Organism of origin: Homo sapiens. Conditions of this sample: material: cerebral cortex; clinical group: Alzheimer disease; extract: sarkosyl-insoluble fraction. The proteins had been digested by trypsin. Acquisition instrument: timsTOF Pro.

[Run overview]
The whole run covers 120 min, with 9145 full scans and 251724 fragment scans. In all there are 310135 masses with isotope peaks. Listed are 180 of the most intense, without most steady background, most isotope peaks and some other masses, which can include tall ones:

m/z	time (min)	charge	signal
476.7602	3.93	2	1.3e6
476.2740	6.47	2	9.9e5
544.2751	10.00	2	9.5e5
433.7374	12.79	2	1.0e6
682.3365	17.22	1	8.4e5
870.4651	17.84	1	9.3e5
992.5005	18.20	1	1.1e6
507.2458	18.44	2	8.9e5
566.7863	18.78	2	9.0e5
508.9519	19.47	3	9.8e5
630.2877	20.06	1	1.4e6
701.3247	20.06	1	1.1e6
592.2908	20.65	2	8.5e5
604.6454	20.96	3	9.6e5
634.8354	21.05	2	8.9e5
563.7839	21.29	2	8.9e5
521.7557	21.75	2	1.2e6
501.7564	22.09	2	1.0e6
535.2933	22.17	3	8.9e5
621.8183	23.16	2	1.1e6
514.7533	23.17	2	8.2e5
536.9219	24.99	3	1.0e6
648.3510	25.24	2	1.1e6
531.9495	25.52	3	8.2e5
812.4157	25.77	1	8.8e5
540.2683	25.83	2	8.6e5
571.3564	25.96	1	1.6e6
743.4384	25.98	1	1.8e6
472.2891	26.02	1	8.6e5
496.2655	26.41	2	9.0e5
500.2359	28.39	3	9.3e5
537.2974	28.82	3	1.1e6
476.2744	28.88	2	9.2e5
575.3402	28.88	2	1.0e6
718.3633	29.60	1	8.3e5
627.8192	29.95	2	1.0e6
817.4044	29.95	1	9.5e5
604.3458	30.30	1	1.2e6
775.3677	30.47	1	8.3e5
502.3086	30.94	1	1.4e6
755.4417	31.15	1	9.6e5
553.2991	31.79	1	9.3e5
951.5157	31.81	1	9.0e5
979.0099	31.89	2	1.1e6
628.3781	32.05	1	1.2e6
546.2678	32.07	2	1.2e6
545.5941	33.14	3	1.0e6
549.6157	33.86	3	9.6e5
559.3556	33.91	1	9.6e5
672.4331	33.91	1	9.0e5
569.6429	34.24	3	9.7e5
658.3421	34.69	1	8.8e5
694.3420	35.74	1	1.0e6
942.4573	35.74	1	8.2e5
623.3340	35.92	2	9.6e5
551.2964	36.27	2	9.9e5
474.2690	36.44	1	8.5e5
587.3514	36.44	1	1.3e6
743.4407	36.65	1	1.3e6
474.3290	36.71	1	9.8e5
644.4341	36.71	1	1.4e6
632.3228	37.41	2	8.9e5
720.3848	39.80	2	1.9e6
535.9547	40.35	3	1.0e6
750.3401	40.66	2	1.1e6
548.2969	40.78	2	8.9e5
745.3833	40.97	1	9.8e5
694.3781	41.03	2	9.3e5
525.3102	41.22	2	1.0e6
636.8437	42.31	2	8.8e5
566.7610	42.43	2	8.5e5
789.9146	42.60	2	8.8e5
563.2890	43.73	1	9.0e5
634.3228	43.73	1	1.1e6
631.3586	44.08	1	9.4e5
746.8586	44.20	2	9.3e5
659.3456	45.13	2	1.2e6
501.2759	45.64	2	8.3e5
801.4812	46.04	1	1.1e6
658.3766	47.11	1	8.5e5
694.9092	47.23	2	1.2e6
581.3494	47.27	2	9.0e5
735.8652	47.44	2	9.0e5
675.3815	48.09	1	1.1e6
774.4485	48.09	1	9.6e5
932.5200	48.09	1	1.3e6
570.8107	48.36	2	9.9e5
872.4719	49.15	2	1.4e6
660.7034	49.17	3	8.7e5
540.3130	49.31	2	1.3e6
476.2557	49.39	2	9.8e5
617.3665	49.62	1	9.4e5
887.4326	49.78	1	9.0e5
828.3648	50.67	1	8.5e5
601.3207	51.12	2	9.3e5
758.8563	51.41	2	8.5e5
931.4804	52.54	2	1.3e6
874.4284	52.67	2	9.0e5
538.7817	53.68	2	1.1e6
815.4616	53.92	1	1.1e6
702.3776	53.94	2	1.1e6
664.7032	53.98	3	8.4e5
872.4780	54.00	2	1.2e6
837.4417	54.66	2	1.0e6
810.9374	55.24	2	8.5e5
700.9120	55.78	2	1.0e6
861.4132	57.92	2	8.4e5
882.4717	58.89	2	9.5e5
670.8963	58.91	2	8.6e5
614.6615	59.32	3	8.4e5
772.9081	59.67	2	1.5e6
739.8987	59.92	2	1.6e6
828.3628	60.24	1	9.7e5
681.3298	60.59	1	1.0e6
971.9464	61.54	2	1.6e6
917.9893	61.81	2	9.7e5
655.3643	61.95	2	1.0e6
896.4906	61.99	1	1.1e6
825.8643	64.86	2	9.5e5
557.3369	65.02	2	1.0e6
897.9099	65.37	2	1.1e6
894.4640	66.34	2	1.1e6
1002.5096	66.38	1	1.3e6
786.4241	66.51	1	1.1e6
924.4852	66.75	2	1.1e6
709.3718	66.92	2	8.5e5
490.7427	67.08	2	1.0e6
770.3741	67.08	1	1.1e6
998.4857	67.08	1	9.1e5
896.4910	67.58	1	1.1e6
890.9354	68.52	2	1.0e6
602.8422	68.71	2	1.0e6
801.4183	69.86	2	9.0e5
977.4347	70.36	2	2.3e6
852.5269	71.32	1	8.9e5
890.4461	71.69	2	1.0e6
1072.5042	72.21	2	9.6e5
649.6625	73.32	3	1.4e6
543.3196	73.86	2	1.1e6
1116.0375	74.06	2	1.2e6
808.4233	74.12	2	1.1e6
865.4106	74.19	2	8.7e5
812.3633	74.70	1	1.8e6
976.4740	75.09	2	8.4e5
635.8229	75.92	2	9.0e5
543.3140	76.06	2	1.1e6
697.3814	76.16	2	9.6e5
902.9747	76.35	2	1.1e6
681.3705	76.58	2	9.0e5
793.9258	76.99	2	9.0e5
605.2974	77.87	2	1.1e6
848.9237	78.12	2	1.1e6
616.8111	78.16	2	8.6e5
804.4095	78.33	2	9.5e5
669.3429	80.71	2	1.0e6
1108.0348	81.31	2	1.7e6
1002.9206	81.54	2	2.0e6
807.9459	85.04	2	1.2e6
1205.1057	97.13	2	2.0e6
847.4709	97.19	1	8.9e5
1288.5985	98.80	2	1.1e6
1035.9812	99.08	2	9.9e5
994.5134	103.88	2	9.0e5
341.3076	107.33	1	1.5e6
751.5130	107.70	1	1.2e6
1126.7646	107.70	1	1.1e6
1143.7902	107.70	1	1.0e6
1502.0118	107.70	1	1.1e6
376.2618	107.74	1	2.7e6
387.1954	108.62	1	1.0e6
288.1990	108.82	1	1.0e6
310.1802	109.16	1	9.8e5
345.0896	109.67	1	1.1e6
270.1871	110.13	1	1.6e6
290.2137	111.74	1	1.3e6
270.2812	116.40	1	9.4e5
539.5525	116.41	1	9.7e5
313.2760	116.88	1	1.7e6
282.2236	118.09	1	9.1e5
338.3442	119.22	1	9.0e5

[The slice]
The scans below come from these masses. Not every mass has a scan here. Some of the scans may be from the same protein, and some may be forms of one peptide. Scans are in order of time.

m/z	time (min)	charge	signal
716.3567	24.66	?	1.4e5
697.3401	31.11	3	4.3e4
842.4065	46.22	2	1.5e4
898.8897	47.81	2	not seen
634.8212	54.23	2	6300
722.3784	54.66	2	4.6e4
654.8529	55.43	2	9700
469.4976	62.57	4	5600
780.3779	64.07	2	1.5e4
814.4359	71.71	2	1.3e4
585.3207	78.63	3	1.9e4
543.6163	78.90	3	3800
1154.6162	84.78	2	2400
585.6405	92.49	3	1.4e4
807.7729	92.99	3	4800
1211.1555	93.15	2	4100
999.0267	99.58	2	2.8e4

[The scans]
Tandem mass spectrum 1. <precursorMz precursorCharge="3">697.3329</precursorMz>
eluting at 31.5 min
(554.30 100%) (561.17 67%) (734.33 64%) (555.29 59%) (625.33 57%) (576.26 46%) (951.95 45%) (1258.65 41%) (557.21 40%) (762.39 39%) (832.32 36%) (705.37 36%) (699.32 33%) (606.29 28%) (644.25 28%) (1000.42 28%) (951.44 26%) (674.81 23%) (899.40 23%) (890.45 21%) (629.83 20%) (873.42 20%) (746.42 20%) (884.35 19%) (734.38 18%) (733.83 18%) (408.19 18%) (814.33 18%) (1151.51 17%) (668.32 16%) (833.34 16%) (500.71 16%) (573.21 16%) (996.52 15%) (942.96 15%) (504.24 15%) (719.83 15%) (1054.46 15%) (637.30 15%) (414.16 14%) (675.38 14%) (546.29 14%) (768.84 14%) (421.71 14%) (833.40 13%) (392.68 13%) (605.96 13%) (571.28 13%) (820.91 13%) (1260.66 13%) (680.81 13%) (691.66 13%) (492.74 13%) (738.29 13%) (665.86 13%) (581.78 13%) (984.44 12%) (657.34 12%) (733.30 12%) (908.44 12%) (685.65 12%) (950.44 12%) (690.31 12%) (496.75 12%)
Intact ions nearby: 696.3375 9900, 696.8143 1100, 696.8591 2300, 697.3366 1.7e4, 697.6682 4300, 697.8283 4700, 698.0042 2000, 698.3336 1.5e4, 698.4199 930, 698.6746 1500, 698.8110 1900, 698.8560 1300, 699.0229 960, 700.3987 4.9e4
Peak annotations: 554.30 y4 | 625.33 y5 +A | 762.39 y6 +H | 890.45 y7 +Q | 1258.65 y11 | 629.83 y11^2 | 820.91 y14^2 +C(+71.04)HA | 951.44 y17^2 +SSS | 668.32 y18^3 +T | 832.32 b8 | 1000.42 b10 +PA | 500.71 b10^2 | 768.84 b15^2 | 873.42 y7-NH3 | 899.40 y16-NH3^2 | 942.96 y17-NH3^2 | 814.33 b8-H2O | 691.66 parent-NH3^3 | 408.19 internal PYF | 951.95 y17^2 M+1
Candidate peptides: {"STSSSC(+71.04)HAPAVTQHAPYFK": "90%"}

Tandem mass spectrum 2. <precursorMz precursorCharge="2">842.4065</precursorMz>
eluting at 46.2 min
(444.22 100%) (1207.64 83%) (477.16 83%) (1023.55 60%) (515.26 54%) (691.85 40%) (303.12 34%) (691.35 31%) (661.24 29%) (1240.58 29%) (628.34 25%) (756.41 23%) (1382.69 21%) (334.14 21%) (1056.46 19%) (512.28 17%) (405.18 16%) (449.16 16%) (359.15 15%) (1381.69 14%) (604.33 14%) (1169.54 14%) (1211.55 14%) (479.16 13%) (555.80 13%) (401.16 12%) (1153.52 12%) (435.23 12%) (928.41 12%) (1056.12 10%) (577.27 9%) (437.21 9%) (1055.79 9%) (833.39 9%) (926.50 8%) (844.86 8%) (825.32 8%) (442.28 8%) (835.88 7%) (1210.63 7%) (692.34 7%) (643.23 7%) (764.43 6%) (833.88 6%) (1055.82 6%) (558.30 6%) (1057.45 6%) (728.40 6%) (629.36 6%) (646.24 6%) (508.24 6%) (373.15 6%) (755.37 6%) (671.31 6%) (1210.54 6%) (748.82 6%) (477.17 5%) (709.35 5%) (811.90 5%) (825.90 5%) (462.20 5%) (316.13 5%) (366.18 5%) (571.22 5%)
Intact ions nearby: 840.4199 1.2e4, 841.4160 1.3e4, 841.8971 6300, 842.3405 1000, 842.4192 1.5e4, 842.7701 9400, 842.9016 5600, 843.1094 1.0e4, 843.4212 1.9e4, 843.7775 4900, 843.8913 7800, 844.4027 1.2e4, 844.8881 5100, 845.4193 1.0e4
Peak annotations: 444.22 y4 | 515.26 y5 +A | 628.34 y6 +L | 756.41 y7 +Q | 926.50 y9 +GL | 1023.55 y10 +P | 512.28 y10^2 | 555.80 y11^2 +S | 1207.64 y12 +P | 604.33 y12^2 | 1381.69 y13 +C(+71.04) | 691.35 y13^2 | 755.37 y14^2 +Q | 303.12 b2 +C(+71.04)Q | 477.16 b3 +C(+71.04) | 661.24 b5 +PS | 928.41 b8 +PGL | 1056.46 b9 +Q | 1169.54 b10 +L | 1240.58 b11 +A | 643.23 b5-H2O | 449.16 a3 | 833.39 parent-H2O^2 | 833.88 parent-NH3^2 | 691.85 y13^2 M+1 | 1382.69 y13 M+1
Candidate peptides: {"C(+71.04)QC(+71.04)PSPGLQLAPDGR": "99%"}

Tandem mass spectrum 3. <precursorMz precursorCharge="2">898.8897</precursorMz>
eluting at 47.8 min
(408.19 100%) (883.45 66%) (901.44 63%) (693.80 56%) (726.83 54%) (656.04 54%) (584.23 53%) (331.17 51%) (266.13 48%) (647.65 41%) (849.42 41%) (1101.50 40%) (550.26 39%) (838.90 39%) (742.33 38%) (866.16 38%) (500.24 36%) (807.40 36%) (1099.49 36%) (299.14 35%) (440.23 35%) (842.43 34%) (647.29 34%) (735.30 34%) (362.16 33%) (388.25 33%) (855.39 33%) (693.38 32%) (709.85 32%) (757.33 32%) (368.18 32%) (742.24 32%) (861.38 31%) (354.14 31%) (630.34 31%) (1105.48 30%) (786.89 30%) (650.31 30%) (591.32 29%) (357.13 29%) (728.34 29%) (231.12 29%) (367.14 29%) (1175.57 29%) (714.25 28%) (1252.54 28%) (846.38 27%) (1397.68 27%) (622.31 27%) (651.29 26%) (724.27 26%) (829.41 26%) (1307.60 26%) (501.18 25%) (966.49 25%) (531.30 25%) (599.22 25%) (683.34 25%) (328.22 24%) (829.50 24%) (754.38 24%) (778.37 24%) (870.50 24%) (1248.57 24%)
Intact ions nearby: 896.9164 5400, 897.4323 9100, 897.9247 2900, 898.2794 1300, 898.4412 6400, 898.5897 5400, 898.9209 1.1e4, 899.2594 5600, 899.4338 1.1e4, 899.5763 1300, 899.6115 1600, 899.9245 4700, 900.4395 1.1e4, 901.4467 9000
Peak annotations: 408.19 y3 +C(+71.04)SK | 778.37 y6 +EQI | 1099.49 y8 +FC(+71.04) | 550.26 y8^2 | 584.23 b4 | 726.83 y11-H2O^2 | 299.14 a2
Candidate peptides: {"YYQENFC(+71.04)EQIC(+71.04)SK": "90%"}

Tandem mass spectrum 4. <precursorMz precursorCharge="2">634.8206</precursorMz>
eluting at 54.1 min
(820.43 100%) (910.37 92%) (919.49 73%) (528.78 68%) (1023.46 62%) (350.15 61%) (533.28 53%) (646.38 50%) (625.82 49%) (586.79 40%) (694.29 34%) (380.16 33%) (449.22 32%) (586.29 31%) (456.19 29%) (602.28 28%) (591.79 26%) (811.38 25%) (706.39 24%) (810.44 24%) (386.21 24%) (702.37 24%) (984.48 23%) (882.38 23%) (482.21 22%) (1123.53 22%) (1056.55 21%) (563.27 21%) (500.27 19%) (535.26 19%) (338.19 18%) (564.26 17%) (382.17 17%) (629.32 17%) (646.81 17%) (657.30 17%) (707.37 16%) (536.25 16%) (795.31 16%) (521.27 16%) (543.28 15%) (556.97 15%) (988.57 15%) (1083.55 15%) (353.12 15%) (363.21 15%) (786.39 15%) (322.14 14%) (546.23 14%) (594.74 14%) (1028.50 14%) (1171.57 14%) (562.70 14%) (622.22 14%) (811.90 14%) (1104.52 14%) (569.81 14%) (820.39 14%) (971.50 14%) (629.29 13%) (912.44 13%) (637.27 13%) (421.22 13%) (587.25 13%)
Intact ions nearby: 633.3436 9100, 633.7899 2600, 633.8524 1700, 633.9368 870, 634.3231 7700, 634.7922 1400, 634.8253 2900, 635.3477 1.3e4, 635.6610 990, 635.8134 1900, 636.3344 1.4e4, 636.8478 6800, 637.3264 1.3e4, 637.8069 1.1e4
Peak annotations: 706.39 y6 | 820.43 y7 +N | 919.49 y8 +V | 1056.55 y9 +H | 528.78 y9^2 | 1171.57 y10 +D | 586.29 y10^2 | 350.15 b3 +PDH | 449.22 b4 +V | 694.29 b6 +NM | 910.37 b8 +SE | 1023.46 b9 +L | 546.23 b5-NH3 | 1104.52 b10-H2O | 421.22 a4 | 882.38 a8 | 625.82 parent-H2O^2
Candidate peptides: {"PDHVNMSELVK": "99%"}

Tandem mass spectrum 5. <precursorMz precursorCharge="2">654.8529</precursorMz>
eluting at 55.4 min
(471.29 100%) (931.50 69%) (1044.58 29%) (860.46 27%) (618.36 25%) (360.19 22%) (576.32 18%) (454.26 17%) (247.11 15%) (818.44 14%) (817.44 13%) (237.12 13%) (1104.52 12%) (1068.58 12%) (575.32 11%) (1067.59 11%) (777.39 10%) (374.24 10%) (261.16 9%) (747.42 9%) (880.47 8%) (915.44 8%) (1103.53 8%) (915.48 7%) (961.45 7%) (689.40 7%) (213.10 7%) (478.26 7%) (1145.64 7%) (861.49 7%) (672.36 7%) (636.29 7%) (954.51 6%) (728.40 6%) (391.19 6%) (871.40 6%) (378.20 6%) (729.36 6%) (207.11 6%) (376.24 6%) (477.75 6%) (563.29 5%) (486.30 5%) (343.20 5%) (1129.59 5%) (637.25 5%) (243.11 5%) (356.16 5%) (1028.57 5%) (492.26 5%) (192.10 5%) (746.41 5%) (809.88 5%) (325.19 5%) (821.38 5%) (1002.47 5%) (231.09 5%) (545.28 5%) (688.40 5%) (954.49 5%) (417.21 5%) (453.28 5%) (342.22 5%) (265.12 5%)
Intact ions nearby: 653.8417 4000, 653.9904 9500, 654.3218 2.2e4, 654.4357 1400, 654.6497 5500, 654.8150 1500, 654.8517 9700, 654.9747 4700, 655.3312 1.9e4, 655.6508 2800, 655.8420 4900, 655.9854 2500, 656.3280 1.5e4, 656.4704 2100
Peak annotations: 261.16 y2 +NK | 374.24 y3 +L | 471.29 y4 +P | 618.36 y5 +F | 860.46 y7 +NQ | 931.50 y8 +A | 1044.58 y9 +I | 1145.64 y10 +T | 265.12 b2 +YT | 378.20 b3 +I | 563.29 b5 +AN | 453.28 y4-H2O | 454.26 y4-NH3 | 247.11 b2-H2O | 360.19 b3-H2O | 821.38 b7-NH3 | 237.12 a2 | 243.11 internal NQ
Candidate peptides: {"YTIANQFPLNK": "99%"}

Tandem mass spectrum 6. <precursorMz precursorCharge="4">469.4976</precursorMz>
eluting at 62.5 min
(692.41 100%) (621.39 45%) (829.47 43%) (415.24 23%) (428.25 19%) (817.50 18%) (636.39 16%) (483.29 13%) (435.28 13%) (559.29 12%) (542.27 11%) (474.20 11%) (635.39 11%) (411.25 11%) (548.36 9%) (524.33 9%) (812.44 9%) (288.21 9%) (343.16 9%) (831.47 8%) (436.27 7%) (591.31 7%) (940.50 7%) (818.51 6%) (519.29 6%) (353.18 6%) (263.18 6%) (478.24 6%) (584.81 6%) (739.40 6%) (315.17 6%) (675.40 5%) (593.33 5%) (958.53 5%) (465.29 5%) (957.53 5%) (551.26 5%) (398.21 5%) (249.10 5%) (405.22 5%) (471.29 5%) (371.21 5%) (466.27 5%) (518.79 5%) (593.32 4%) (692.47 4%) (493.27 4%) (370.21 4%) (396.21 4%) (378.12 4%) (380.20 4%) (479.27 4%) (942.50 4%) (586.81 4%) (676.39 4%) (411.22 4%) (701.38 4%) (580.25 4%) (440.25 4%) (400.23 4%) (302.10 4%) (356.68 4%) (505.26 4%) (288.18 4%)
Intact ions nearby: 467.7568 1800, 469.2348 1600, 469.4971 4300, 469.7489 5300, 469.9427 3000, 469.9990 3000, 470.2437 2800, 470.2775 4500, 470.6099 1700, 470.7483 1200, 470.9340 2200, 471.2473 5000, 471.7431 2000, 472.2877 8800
Peak annotations: 288.21 y2 +LR | 435.28 y3 +F | 548.36 y4 +L | 635.39 y5 +S | 692.41 y6 +G | 829.47 y7 +H | 415.24 y7^2 | 957.53 y8 +Q | 479.27 y8^2 | 593.33 y10^2 +DL | 428.25 b4 | 559.29 b5 +M | 675.40 y6-NH3 | 812.44 y7-NH3 | 940.50 y8-NH3 | 584.81 y10-NH3^2 | 411.22 b4-NH3 | 542.27 b5-NH3 | 315.17 internal KGE | 378.12 internal MMD | 405.22 internal GSLF | 958.53 y8 M+1
Candidate peptides: {"LKGEMMDLQHGSLFLR": "99%"}

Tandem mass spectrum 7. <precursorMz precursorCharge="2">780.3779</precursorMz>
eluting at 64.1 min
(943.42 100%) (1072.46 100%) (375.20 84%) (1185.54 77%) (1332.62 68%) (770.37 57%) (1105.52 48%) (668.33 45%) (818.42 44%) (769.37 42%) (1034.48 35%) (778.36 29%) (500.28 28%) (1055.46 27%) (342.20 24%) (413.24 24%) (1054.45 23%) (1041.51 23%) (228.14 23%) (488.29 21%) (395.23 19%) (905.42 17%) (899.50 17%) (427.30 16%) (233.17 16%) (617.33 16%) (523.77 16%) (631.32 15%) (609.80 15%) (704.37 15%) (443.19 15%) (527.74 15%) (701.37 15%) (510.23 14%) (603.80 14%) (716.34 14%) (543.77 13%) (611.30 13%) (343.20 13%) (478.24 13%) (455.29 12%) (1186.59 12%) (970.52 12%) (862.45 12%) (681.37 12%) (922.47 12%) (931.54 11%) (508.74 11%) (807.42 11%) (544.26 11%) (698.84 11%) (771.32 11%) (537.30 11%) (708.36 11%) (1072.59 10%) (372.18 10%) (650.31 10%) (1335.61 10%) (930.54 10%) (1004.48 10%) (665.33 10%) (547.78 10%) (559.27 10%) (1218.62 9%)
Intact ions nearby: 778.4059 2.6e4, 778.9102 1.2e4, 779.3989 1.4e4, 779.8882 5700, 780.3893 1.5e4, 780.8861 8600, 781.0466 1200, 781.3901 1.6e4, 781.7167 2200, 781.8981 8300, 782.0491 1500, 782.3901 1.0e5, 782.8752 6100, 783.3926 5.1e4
Peak annotations: 395.23 y3 +FTK | 611.30 y5 +TD | 668.33 y6 +G | 769.37 y7 +T | 943.42 y8 +C(+71.04) | 1072.46 y9 +E | 1185.54 y10 +I | 1332.62 y11 +F | 228.14 b2 +NI | 375.20 b3 +F | 488.29 b4 +I | 617.33 b5 +E | 650.31 y6-H2O | 1054.45 y9-H2O | 1055.46 y9-H2O M+1
Candidate peptides: {"NIFIEC(+71.04)TGTDFTK": "99%"}
Likely co-fragmented peptide: LDLIAQQMM(+15.99)PEVR, 2+, precursor 780.40. Ions: 342.20 b3 | 455.29 b4 | 500.28 y4 | 778.36 y6 | 1034.48 y8 | 1105.52 y9

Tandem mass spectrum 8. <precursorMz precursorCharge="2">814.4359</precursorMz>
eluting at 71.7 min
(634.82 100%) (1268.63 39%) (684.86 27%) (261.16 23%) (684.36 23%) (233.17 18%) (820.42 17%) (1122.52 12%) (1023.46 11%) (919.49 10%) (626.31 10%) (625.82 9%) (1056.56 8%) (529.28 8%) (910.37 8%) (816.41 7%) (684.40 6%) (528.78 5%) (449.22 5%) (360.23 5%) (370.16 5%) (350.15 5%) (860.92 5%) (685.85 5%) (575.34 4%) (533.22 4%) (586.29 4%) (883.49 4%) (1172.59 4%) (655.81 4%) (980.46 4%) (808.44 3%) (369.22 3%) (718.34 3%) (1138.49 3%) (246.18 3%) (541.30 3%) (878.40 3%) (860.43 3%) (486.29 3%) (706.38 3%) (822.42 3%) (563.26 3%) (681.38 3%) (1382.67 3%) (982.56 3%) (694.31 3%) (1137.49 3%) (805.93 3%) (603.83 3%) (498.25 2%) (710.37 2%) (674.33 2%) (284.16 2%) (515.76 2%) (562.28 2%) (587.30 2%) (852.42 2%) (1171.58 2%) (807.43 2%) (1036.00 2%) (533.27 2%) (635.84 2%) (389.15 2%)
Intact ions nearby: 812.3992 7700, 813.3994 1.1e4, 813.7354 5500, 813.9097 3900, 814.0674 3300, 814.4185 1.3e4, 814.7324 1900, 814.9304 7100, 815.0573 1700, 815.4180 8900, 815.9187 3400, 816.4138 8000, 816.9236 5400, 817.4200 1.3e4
Against scan 4, this peptide measures about 359.23 Da heavier. Shared peaks include scan 4's y6, y7, y8, y9, y9^2, y10 and y10^2. Shifted by that mass: scan 4's b4 to 808.44 (b7 here), b9 to 1382.67 (b12 here).
Peak annotations: 246.18 y2 +VK | 575.34 y5 +SEL | 706.38 y6 +M | 820.42 y7 +N | 919.49 y8 +V | 1056.56 y9 +H | 528.78 y9^2 | 1171.58 y10 +D | 586.29 y10^2 | 1268.63 y11 +P | 634.82 y11^2 | 684.36 y12^2 +V | 261.16 b2 +FL | 360.23 b3 +V | 808.44 b7 | 1382.67 b12 | 625.82 y11-H2O^2 | 626.31 y11-NH3^2 | 1122.52 b10-H2O | 233.17 a2 | 805.93 parent-NH3^2 | 350.15 internal PDH | 563.26 internal PDHVN | 684.86 y12^2 M+1
Candidate peptides: {"FLVPDHVNMSELVK": "99%"}

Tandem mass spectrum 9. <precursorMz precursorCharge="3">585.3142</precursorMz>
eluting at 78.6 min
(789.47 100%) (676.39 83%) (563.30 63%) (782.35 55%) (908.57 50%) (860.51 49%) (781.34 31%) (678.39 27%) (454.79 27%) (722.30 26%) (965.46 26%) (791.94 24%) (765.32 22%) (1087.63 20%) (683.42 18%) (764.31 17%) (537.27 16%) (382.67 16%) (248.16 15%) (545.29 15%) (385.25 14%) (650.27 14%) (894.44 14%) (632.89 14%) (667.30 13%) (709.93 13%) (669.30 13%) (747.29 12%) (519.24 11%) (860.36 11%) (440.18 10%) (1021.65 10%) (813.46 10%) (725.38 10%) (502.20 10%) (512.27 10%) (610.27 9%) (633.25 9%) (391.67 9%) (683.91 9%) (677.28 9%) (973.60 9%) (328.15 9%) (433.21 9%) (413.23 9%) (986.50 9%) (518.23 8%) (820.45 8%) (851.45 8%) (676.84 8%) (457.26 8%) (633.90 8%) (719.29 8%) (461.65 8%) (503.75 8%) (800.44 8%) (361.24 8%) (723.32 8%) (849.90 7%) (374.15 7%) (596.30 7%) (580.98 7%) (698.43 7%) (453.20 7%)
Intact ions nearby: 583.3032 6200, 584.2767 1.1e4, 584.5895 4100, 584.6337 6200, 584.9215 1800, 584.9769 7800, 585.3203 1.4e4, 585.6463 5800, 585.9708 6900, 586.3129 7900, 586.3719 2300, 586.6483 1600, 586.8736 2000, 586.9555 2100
Peak annotations: 248.16 y2 +TK | 361.24 y3 +L | 563.30 y5 +SD | 676.39 y6 +L | 789.47 y7 +L | 860.51 y8 +A | 973.60 y9 +I | 1087.63 y10 +N | 791.94 y15^2 | 820.45 y16^2 +G | 667.30 b7 | 781.34 b8 +N | 894.44 b9 +I | 965.46 b10 +A | 545.29 y5-H2O | 519.24 b6-NH3 | 650.27 b7-NH3 | 764.31 b8-NH3 | 385.25 internal ALLS
Candidate peptides: {"NGGLGHMNIALLSDLTK": "99%"}

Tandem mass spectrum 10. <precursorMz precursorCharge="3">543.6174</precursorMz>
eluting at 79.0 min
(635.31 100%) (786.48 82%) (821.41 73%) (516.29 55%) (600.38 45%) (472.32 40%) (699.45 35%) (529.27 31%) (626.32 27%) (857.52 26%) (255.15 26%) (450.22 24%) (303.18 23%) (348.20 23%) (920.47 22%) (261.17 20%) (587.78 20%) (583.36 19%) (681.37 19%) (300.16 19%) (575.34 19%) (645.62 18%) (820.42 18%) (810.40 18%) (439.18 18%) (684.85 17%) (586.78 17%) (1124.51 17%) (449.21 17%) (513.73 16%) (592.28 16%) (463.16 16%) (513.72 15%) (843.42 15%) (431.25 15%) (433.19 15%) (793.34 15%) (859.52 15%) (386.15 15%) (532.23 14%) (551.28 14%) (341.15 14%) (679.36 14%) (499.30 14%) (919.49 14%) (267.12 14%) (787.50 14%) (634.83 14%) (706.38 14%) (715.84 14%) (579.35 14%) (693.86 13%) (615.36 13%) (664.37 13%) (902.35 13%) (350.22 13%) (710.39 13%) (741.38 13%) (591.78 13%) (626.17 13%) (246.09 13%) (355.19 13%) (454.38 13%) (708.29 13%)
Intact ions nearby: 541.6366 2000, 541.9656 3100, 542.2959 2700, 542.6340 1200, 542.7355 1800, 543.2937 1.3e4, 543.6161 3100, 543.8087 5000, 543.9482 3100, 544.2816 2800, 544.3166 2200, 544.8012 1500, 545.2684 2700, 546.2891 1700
Relative to scan 8, this peptide measures about 0.97 Da heavier. Recurring here: scan 8's y5 and y6. Shifted by that mass, divided by the ion's charge: that scan's y7 to 821.41, y8 to 920.47, y9^2 to 529.27, y10^2 to 586.78, y11^2 to 635.31.
Peak annotations: 575.34 y5 | 706.38 y6 +M | 821.41 y7 +N(+0.98) | 920.47 y8 +V | 529.27 y9^2 +H | 586.78 y10^2 +D | 635.31 y11^2 +P | 684.85 y12^2 +V | 741.38 y13^2 +L | 355.19 b6^2 | 1124.51 b10-NH3 | 449.21 internal VPDH
Candidate peptides: {"FLVPDHVN(+0.98)MSELVK": "98%"}

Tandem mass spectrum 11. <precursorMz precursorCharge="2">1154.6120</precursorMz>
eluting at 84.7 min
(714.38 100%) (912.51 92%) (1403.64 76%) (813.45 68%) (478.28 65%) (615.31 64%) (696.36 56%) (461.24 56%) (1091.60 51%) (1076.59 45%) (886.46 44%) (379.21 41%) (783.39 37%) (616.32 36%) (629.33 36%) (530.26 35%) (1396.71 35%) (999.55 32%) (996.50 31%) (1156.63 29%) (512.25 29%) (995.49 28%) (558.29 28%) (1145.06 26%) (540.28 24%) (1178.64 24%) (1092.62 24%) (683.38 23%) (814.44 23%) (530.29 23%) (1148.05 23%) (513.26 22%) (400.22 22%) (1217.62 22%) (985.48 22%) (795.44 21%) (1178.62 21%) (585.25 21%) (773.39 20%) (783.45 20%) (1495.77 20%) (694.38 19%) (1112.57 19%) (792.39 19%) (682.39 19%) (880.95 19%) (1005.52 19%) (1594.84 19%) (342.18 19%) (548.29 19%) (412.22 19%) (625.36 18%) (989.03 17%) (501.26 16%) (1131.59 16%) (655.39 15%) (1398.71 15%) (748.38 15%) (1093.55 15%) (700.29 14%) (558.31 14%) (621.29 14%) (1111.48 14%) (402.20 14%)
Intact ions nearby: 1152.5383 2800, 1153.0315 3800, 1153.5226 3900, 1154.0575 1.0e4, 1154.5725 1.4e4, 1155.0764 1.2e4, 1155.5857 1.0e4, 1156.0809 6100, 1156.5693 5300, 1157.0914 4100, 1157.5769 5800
Peak annotations: 625.36 y5 | 682.39 y6 +G | 1091.60 y10 | 1178.64 y11 +S | 1396.71 y13 +SM | 1495.77 y14 +V | 1594.84 y15 +V | 400.22 b4 | 558.29 b6 +SA | 615.31 b7 +G | 714.38 b8 +V | 813.45 b9 +V | 912.51 b10 +V | 999.55 b11 +S | 1217.62 b13 +MS | 540.28 b6-H2O | 696.36 b8-H2O | 795.44 b9-H2O | 1112.57 b12-H2O | 530.29 a6
Candidate peptides: {"SALQSAGVVVSMSPAQLGTTIYK": "99%"}

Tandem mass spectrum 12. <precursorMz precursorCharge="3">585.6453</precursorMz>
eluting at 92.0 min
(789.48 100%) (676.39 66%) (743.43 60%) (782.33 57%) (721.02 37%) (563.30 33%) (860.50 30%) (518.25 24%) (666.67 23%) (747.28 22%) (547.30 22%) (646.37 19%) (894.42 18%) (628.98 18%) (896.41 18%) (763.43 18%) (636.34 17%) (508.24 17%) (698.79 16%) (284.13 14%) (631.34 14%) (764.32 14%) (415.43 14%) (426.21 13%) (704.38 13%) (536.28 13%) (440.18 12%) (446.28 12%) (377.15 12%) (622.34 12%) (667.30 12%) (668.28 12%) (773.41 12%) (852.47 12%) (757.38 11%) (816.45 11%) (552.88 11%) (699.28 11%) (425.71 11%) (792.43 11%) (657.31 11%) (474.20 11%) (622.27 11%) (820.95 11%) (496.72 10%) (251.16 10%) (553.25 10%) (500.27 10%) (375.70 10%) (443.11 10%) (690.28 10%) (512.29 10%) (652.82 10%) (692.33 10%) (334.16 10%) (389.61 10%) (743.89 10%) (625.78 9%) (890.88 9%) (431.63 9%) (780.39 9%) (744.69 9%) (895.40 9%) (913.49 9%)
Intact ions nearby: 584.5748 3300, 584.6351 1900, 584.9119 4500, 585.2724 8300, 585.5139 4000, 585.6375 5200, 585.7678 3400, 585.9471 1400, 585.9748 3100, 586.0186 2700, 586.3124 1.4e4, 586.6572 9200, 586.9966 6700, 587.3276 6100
Peak annotations: 563.30 y5 | 676.39 y6 +L | 789.48 y7 +L | 860.50 y8 +A | 763.43 y14^2 | 668.28 b7 | 782.33 b8 +N | 895.40 b9 +I | 764.32 b8-H2O
Candidate peptides: {"N(+0.98)GGLGHMNIALLSDLTK": "45%", "NGGLGHMN(+0.98)IALLSDLTK": "40%"}

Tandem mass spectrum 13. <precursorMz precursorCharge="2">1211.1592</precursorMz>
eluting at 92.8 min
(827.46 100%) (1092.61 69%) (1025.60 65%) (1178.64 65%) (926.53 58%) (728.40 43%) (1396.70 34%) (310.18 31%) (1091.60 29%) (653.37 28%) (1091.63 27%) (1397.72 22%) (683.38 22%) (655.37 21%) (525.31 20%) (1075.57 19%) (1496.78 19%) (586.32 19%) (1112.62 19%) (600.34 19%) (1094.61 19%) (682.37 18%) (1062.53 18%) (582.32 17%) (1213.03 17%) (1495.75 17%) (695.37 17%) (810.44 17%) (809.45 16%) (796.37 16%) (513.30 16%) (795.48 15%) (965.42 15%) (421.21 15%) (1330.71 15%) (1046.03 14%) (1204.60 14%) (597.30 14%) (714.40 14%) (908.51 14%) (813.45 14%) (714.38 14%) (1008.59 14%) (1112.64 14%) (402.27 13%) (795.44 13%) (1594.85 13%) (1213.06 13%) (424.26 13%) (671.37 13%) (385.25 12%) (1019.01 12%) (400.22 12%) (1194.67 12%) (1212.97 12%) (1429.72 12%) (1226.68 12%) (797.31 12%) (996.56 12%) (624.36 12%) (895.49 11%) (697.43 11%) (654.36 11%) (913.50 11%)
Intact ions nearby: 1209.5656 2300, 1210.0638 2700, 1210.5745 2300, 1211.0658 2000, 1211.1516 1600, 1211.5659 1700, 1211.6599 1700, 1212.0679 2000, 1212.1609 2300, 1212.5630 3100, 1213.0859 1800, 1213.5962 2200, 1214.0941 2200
Against scan 11, the neutral mass is about 113.09 Da heavier. Recurring here: that scan's y6, y10, y11, y13, y14 and y15. Shifted by that mass: that scan's b4 to 513.30 (b5 here), b6 to 671.37 (b7 here), b7 to 728.40 (b8 here), b8 to 827.46 (b9 here), b9 to 926.53 (b10 here).
Peak annotations: 310.18 y2 +YK | 682.37 y6 | 1091.60 y10 | 1178.64 y11 +S | 1396.70 y13 +SM | 1495.75 y14 +V | 1594.85 y15 +V | 1075.57 y21^2 | 385.25 b4 | 513.30 b5 +Q | 600.34 b6 +S | 671.37 b7 +A | 728.40 b8 +G | 827.46 b9 +V | 926.53 b10 +V | 1025.60 b11 +V | 1112.62 b12 +S | 1330.71 b14 +MS | 582.32 b6-H2O | 653.37 b7-H2O | 654.36 b7-NH3 | 809.45 b9-H2O | 810.44 b9-NH3 | 908.51 b10-H2O | 1008.59 b11-NH3 | 1094.61 b12-H2O
Candidate peptides: {"ISALQSAGVVVSMSPAQLGTTIYK": "99%"}

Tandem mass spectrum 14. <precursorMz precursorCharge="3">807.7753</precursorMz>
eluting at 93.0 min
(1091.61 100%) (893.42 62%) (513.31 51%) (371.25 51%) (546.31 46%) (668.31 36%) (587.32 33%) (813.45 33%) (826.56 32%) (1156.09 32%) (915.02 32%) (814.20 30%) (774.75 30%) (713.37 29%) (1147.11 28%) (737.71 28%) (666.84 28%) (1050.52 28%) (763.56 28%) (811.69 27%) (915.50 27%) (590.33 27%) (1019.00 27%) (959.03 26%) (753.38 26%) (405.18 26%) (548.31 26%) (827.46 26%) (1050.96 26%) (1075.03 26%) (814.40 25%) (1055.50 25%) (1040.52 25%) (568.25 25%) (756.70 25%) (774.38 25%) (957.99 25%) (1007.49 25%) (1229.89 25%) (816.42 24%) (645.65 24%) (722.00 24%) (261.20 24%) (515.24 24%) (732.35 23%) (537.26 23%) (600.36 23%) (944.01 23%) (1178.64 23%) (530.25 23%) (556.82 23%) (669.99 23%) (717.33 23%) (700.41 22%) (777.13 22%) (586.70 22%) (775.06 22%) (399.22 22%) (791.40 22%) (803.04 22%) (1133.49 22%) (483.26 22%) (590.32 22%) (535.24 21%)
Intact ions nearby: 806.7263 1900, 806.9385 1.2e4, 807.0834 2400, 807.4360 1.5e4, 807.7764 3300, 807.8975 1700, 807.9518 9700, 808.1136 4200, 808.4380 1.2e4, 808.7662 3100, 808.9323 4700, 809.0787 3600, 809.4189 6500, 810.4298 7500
The same neutral mass as scan 13, at another charge and at about the same time. Recurring here: that scan's b5, b9, y10 and y11.
Peak annotations: 1091.61 y10 | 546.31 y10^2 | 1178.64 y11 +S | 513.31 b5 | 827.46 b9
Candidate peptides: {"ISALQSAGVVVSMSPAQLGTTIYK": "60%"}

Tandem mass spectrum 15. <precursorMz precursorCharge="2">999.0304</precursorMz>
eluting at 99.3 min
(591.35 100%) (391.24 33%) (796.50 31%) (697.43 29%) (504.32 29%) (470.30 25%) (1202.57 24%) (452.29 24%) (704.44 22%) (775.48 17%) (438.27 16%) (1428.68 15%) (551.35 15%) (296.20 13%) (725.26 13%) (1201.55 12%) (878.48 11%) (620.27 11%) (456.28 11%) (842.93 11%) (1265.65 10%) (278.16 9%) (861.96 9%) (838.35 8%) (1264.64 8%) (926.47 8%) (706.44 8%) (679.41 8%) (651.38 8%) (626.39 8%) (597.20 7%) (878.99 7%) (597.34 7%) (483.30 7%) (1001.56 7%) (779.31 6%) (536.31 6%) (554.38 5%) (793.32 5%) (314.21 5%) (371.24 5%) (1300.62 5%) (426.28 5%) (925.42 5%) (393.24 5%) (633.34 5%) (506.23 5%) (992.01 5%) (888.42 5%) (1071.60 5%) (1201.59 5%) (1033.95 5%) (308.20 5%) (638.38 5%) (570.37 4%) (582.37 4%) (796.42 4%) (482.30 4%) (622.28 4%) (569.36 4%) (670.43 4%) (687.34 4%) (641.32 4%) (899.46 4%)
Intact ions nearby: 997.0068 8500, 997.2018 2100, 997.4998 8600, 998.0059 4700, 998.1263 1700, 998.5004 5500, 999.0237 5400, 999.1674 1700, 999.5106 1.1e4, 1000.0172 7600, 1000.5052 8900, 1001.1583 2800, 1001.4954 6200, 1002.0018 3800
Peak annotations: 278.16 y2 +MK | 391.24 y3 +L | 504.32 y4 +I | 591.35 y5 +S | 704.44 y6 +I | 775.48 y7 +A | 926.47 y8 +C(+47.98) | 1201.55 y11 +GM(+15.99)A | 1300.62 y12 +V | 1428.68 y14 +GA | 314.21 b3 +ITV | 470.30 b5 +VG | 569.36 b6 +V | 626.39 b7 +G | 697.43 b8 +A | 796.50 b9 +V | 1071.60 b12 +GM(+15.99)A | 296.20 b3-H2O | 452.29 b5-H2O | 551.35 b6-H2O | 679.41 b8-H2O
Candidate peptides: {"ITVVGVGAVGM(+15.99)AC(+47.98)AISILMK": "90%"}

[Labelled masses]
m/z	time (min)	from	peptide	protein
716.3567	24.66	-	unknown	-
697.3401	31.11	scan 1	STSSSC(+71.04)HAPAVTQHAPYFK	PRDX3
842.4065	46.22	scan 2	C(+71.04)QC(+71.04)PSPGLQLAPDGR	NPNT
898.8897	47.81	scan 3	YYQENFC(+71.04)EQIC(+71.04)SK	C6
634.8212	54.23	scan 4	PDHVNMSELVK	MAP1LC3A
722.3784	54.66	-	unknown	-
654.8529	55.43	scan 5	YTIANQFPLNK	FARSB
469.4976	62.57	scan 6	LKGEMMDLQHGSLFLR	LDHA
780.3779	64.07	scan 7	NIFIEC(+71.04)TGTDFTK	FARSB
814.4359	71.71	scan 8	FLVPDHVNMSELVK	MAP1LC3A
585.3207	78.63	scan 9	NGGLGHMNIALLSDLTK	PRDX3
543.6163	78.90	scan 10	FLVPDHVN(+0.98)MSELVK	MAP1LC3A
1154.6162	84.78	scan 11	SALQSAGVVVSMSPAQLGTTIYK	SUCLG1
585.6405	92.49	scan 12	N(+0.98)GGLGHMNIALLSDLTK (site uncertain)	PRDX3
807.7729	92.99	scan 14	ISALQSAGVVVSMSPAQLGTTIYK (uncertain)	SUCLG1, if the peptide is right
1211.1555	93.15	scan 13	ISALQSAGVVVSMSPAQLGTTIYK	SUCLG1
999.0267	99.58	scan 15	ITVVGVGAVGM(+15.99)AC(+47.98)AISILMK	LDHA

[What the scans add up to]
- Scans 1, 9 and 12: 2 peptides of Thioredoxin-dependent peroxide reductase, mitochondrial (PRDX3, P30048). These scans cover residues 55-73 and 150-166 of its 256 residues.
- Scans 4, 8 and 10: 2 peptides of Microtubule-associated protein 1 light chain 3 alpha (MAP1LC3A, Q9H492). These scans cover residues 52-65 of its 121 residues.
- Scans 5 and 7: 2 peptides of Phenylalanine--tRNA ligase beta subunit (FARSB, Q9NSD9). These scans cover residues 250-262 and 385-395 of its 589 residues.
- Scans 6 and 15: 2 peptides of L-lactate dehydrogenase A chain (LDHA, P00338). These scans cover residues 23-42 and 58-73 of its 332 residues.
- Scans 11 and 13: 2 peptides of Succinate--CoA ligase [ADP/GDP-forming] subunit alpha, mitochondrial (SUCLG1, P53597). These scans cover residues 315-338 of its 346 residues. Scan 14 may belong here too.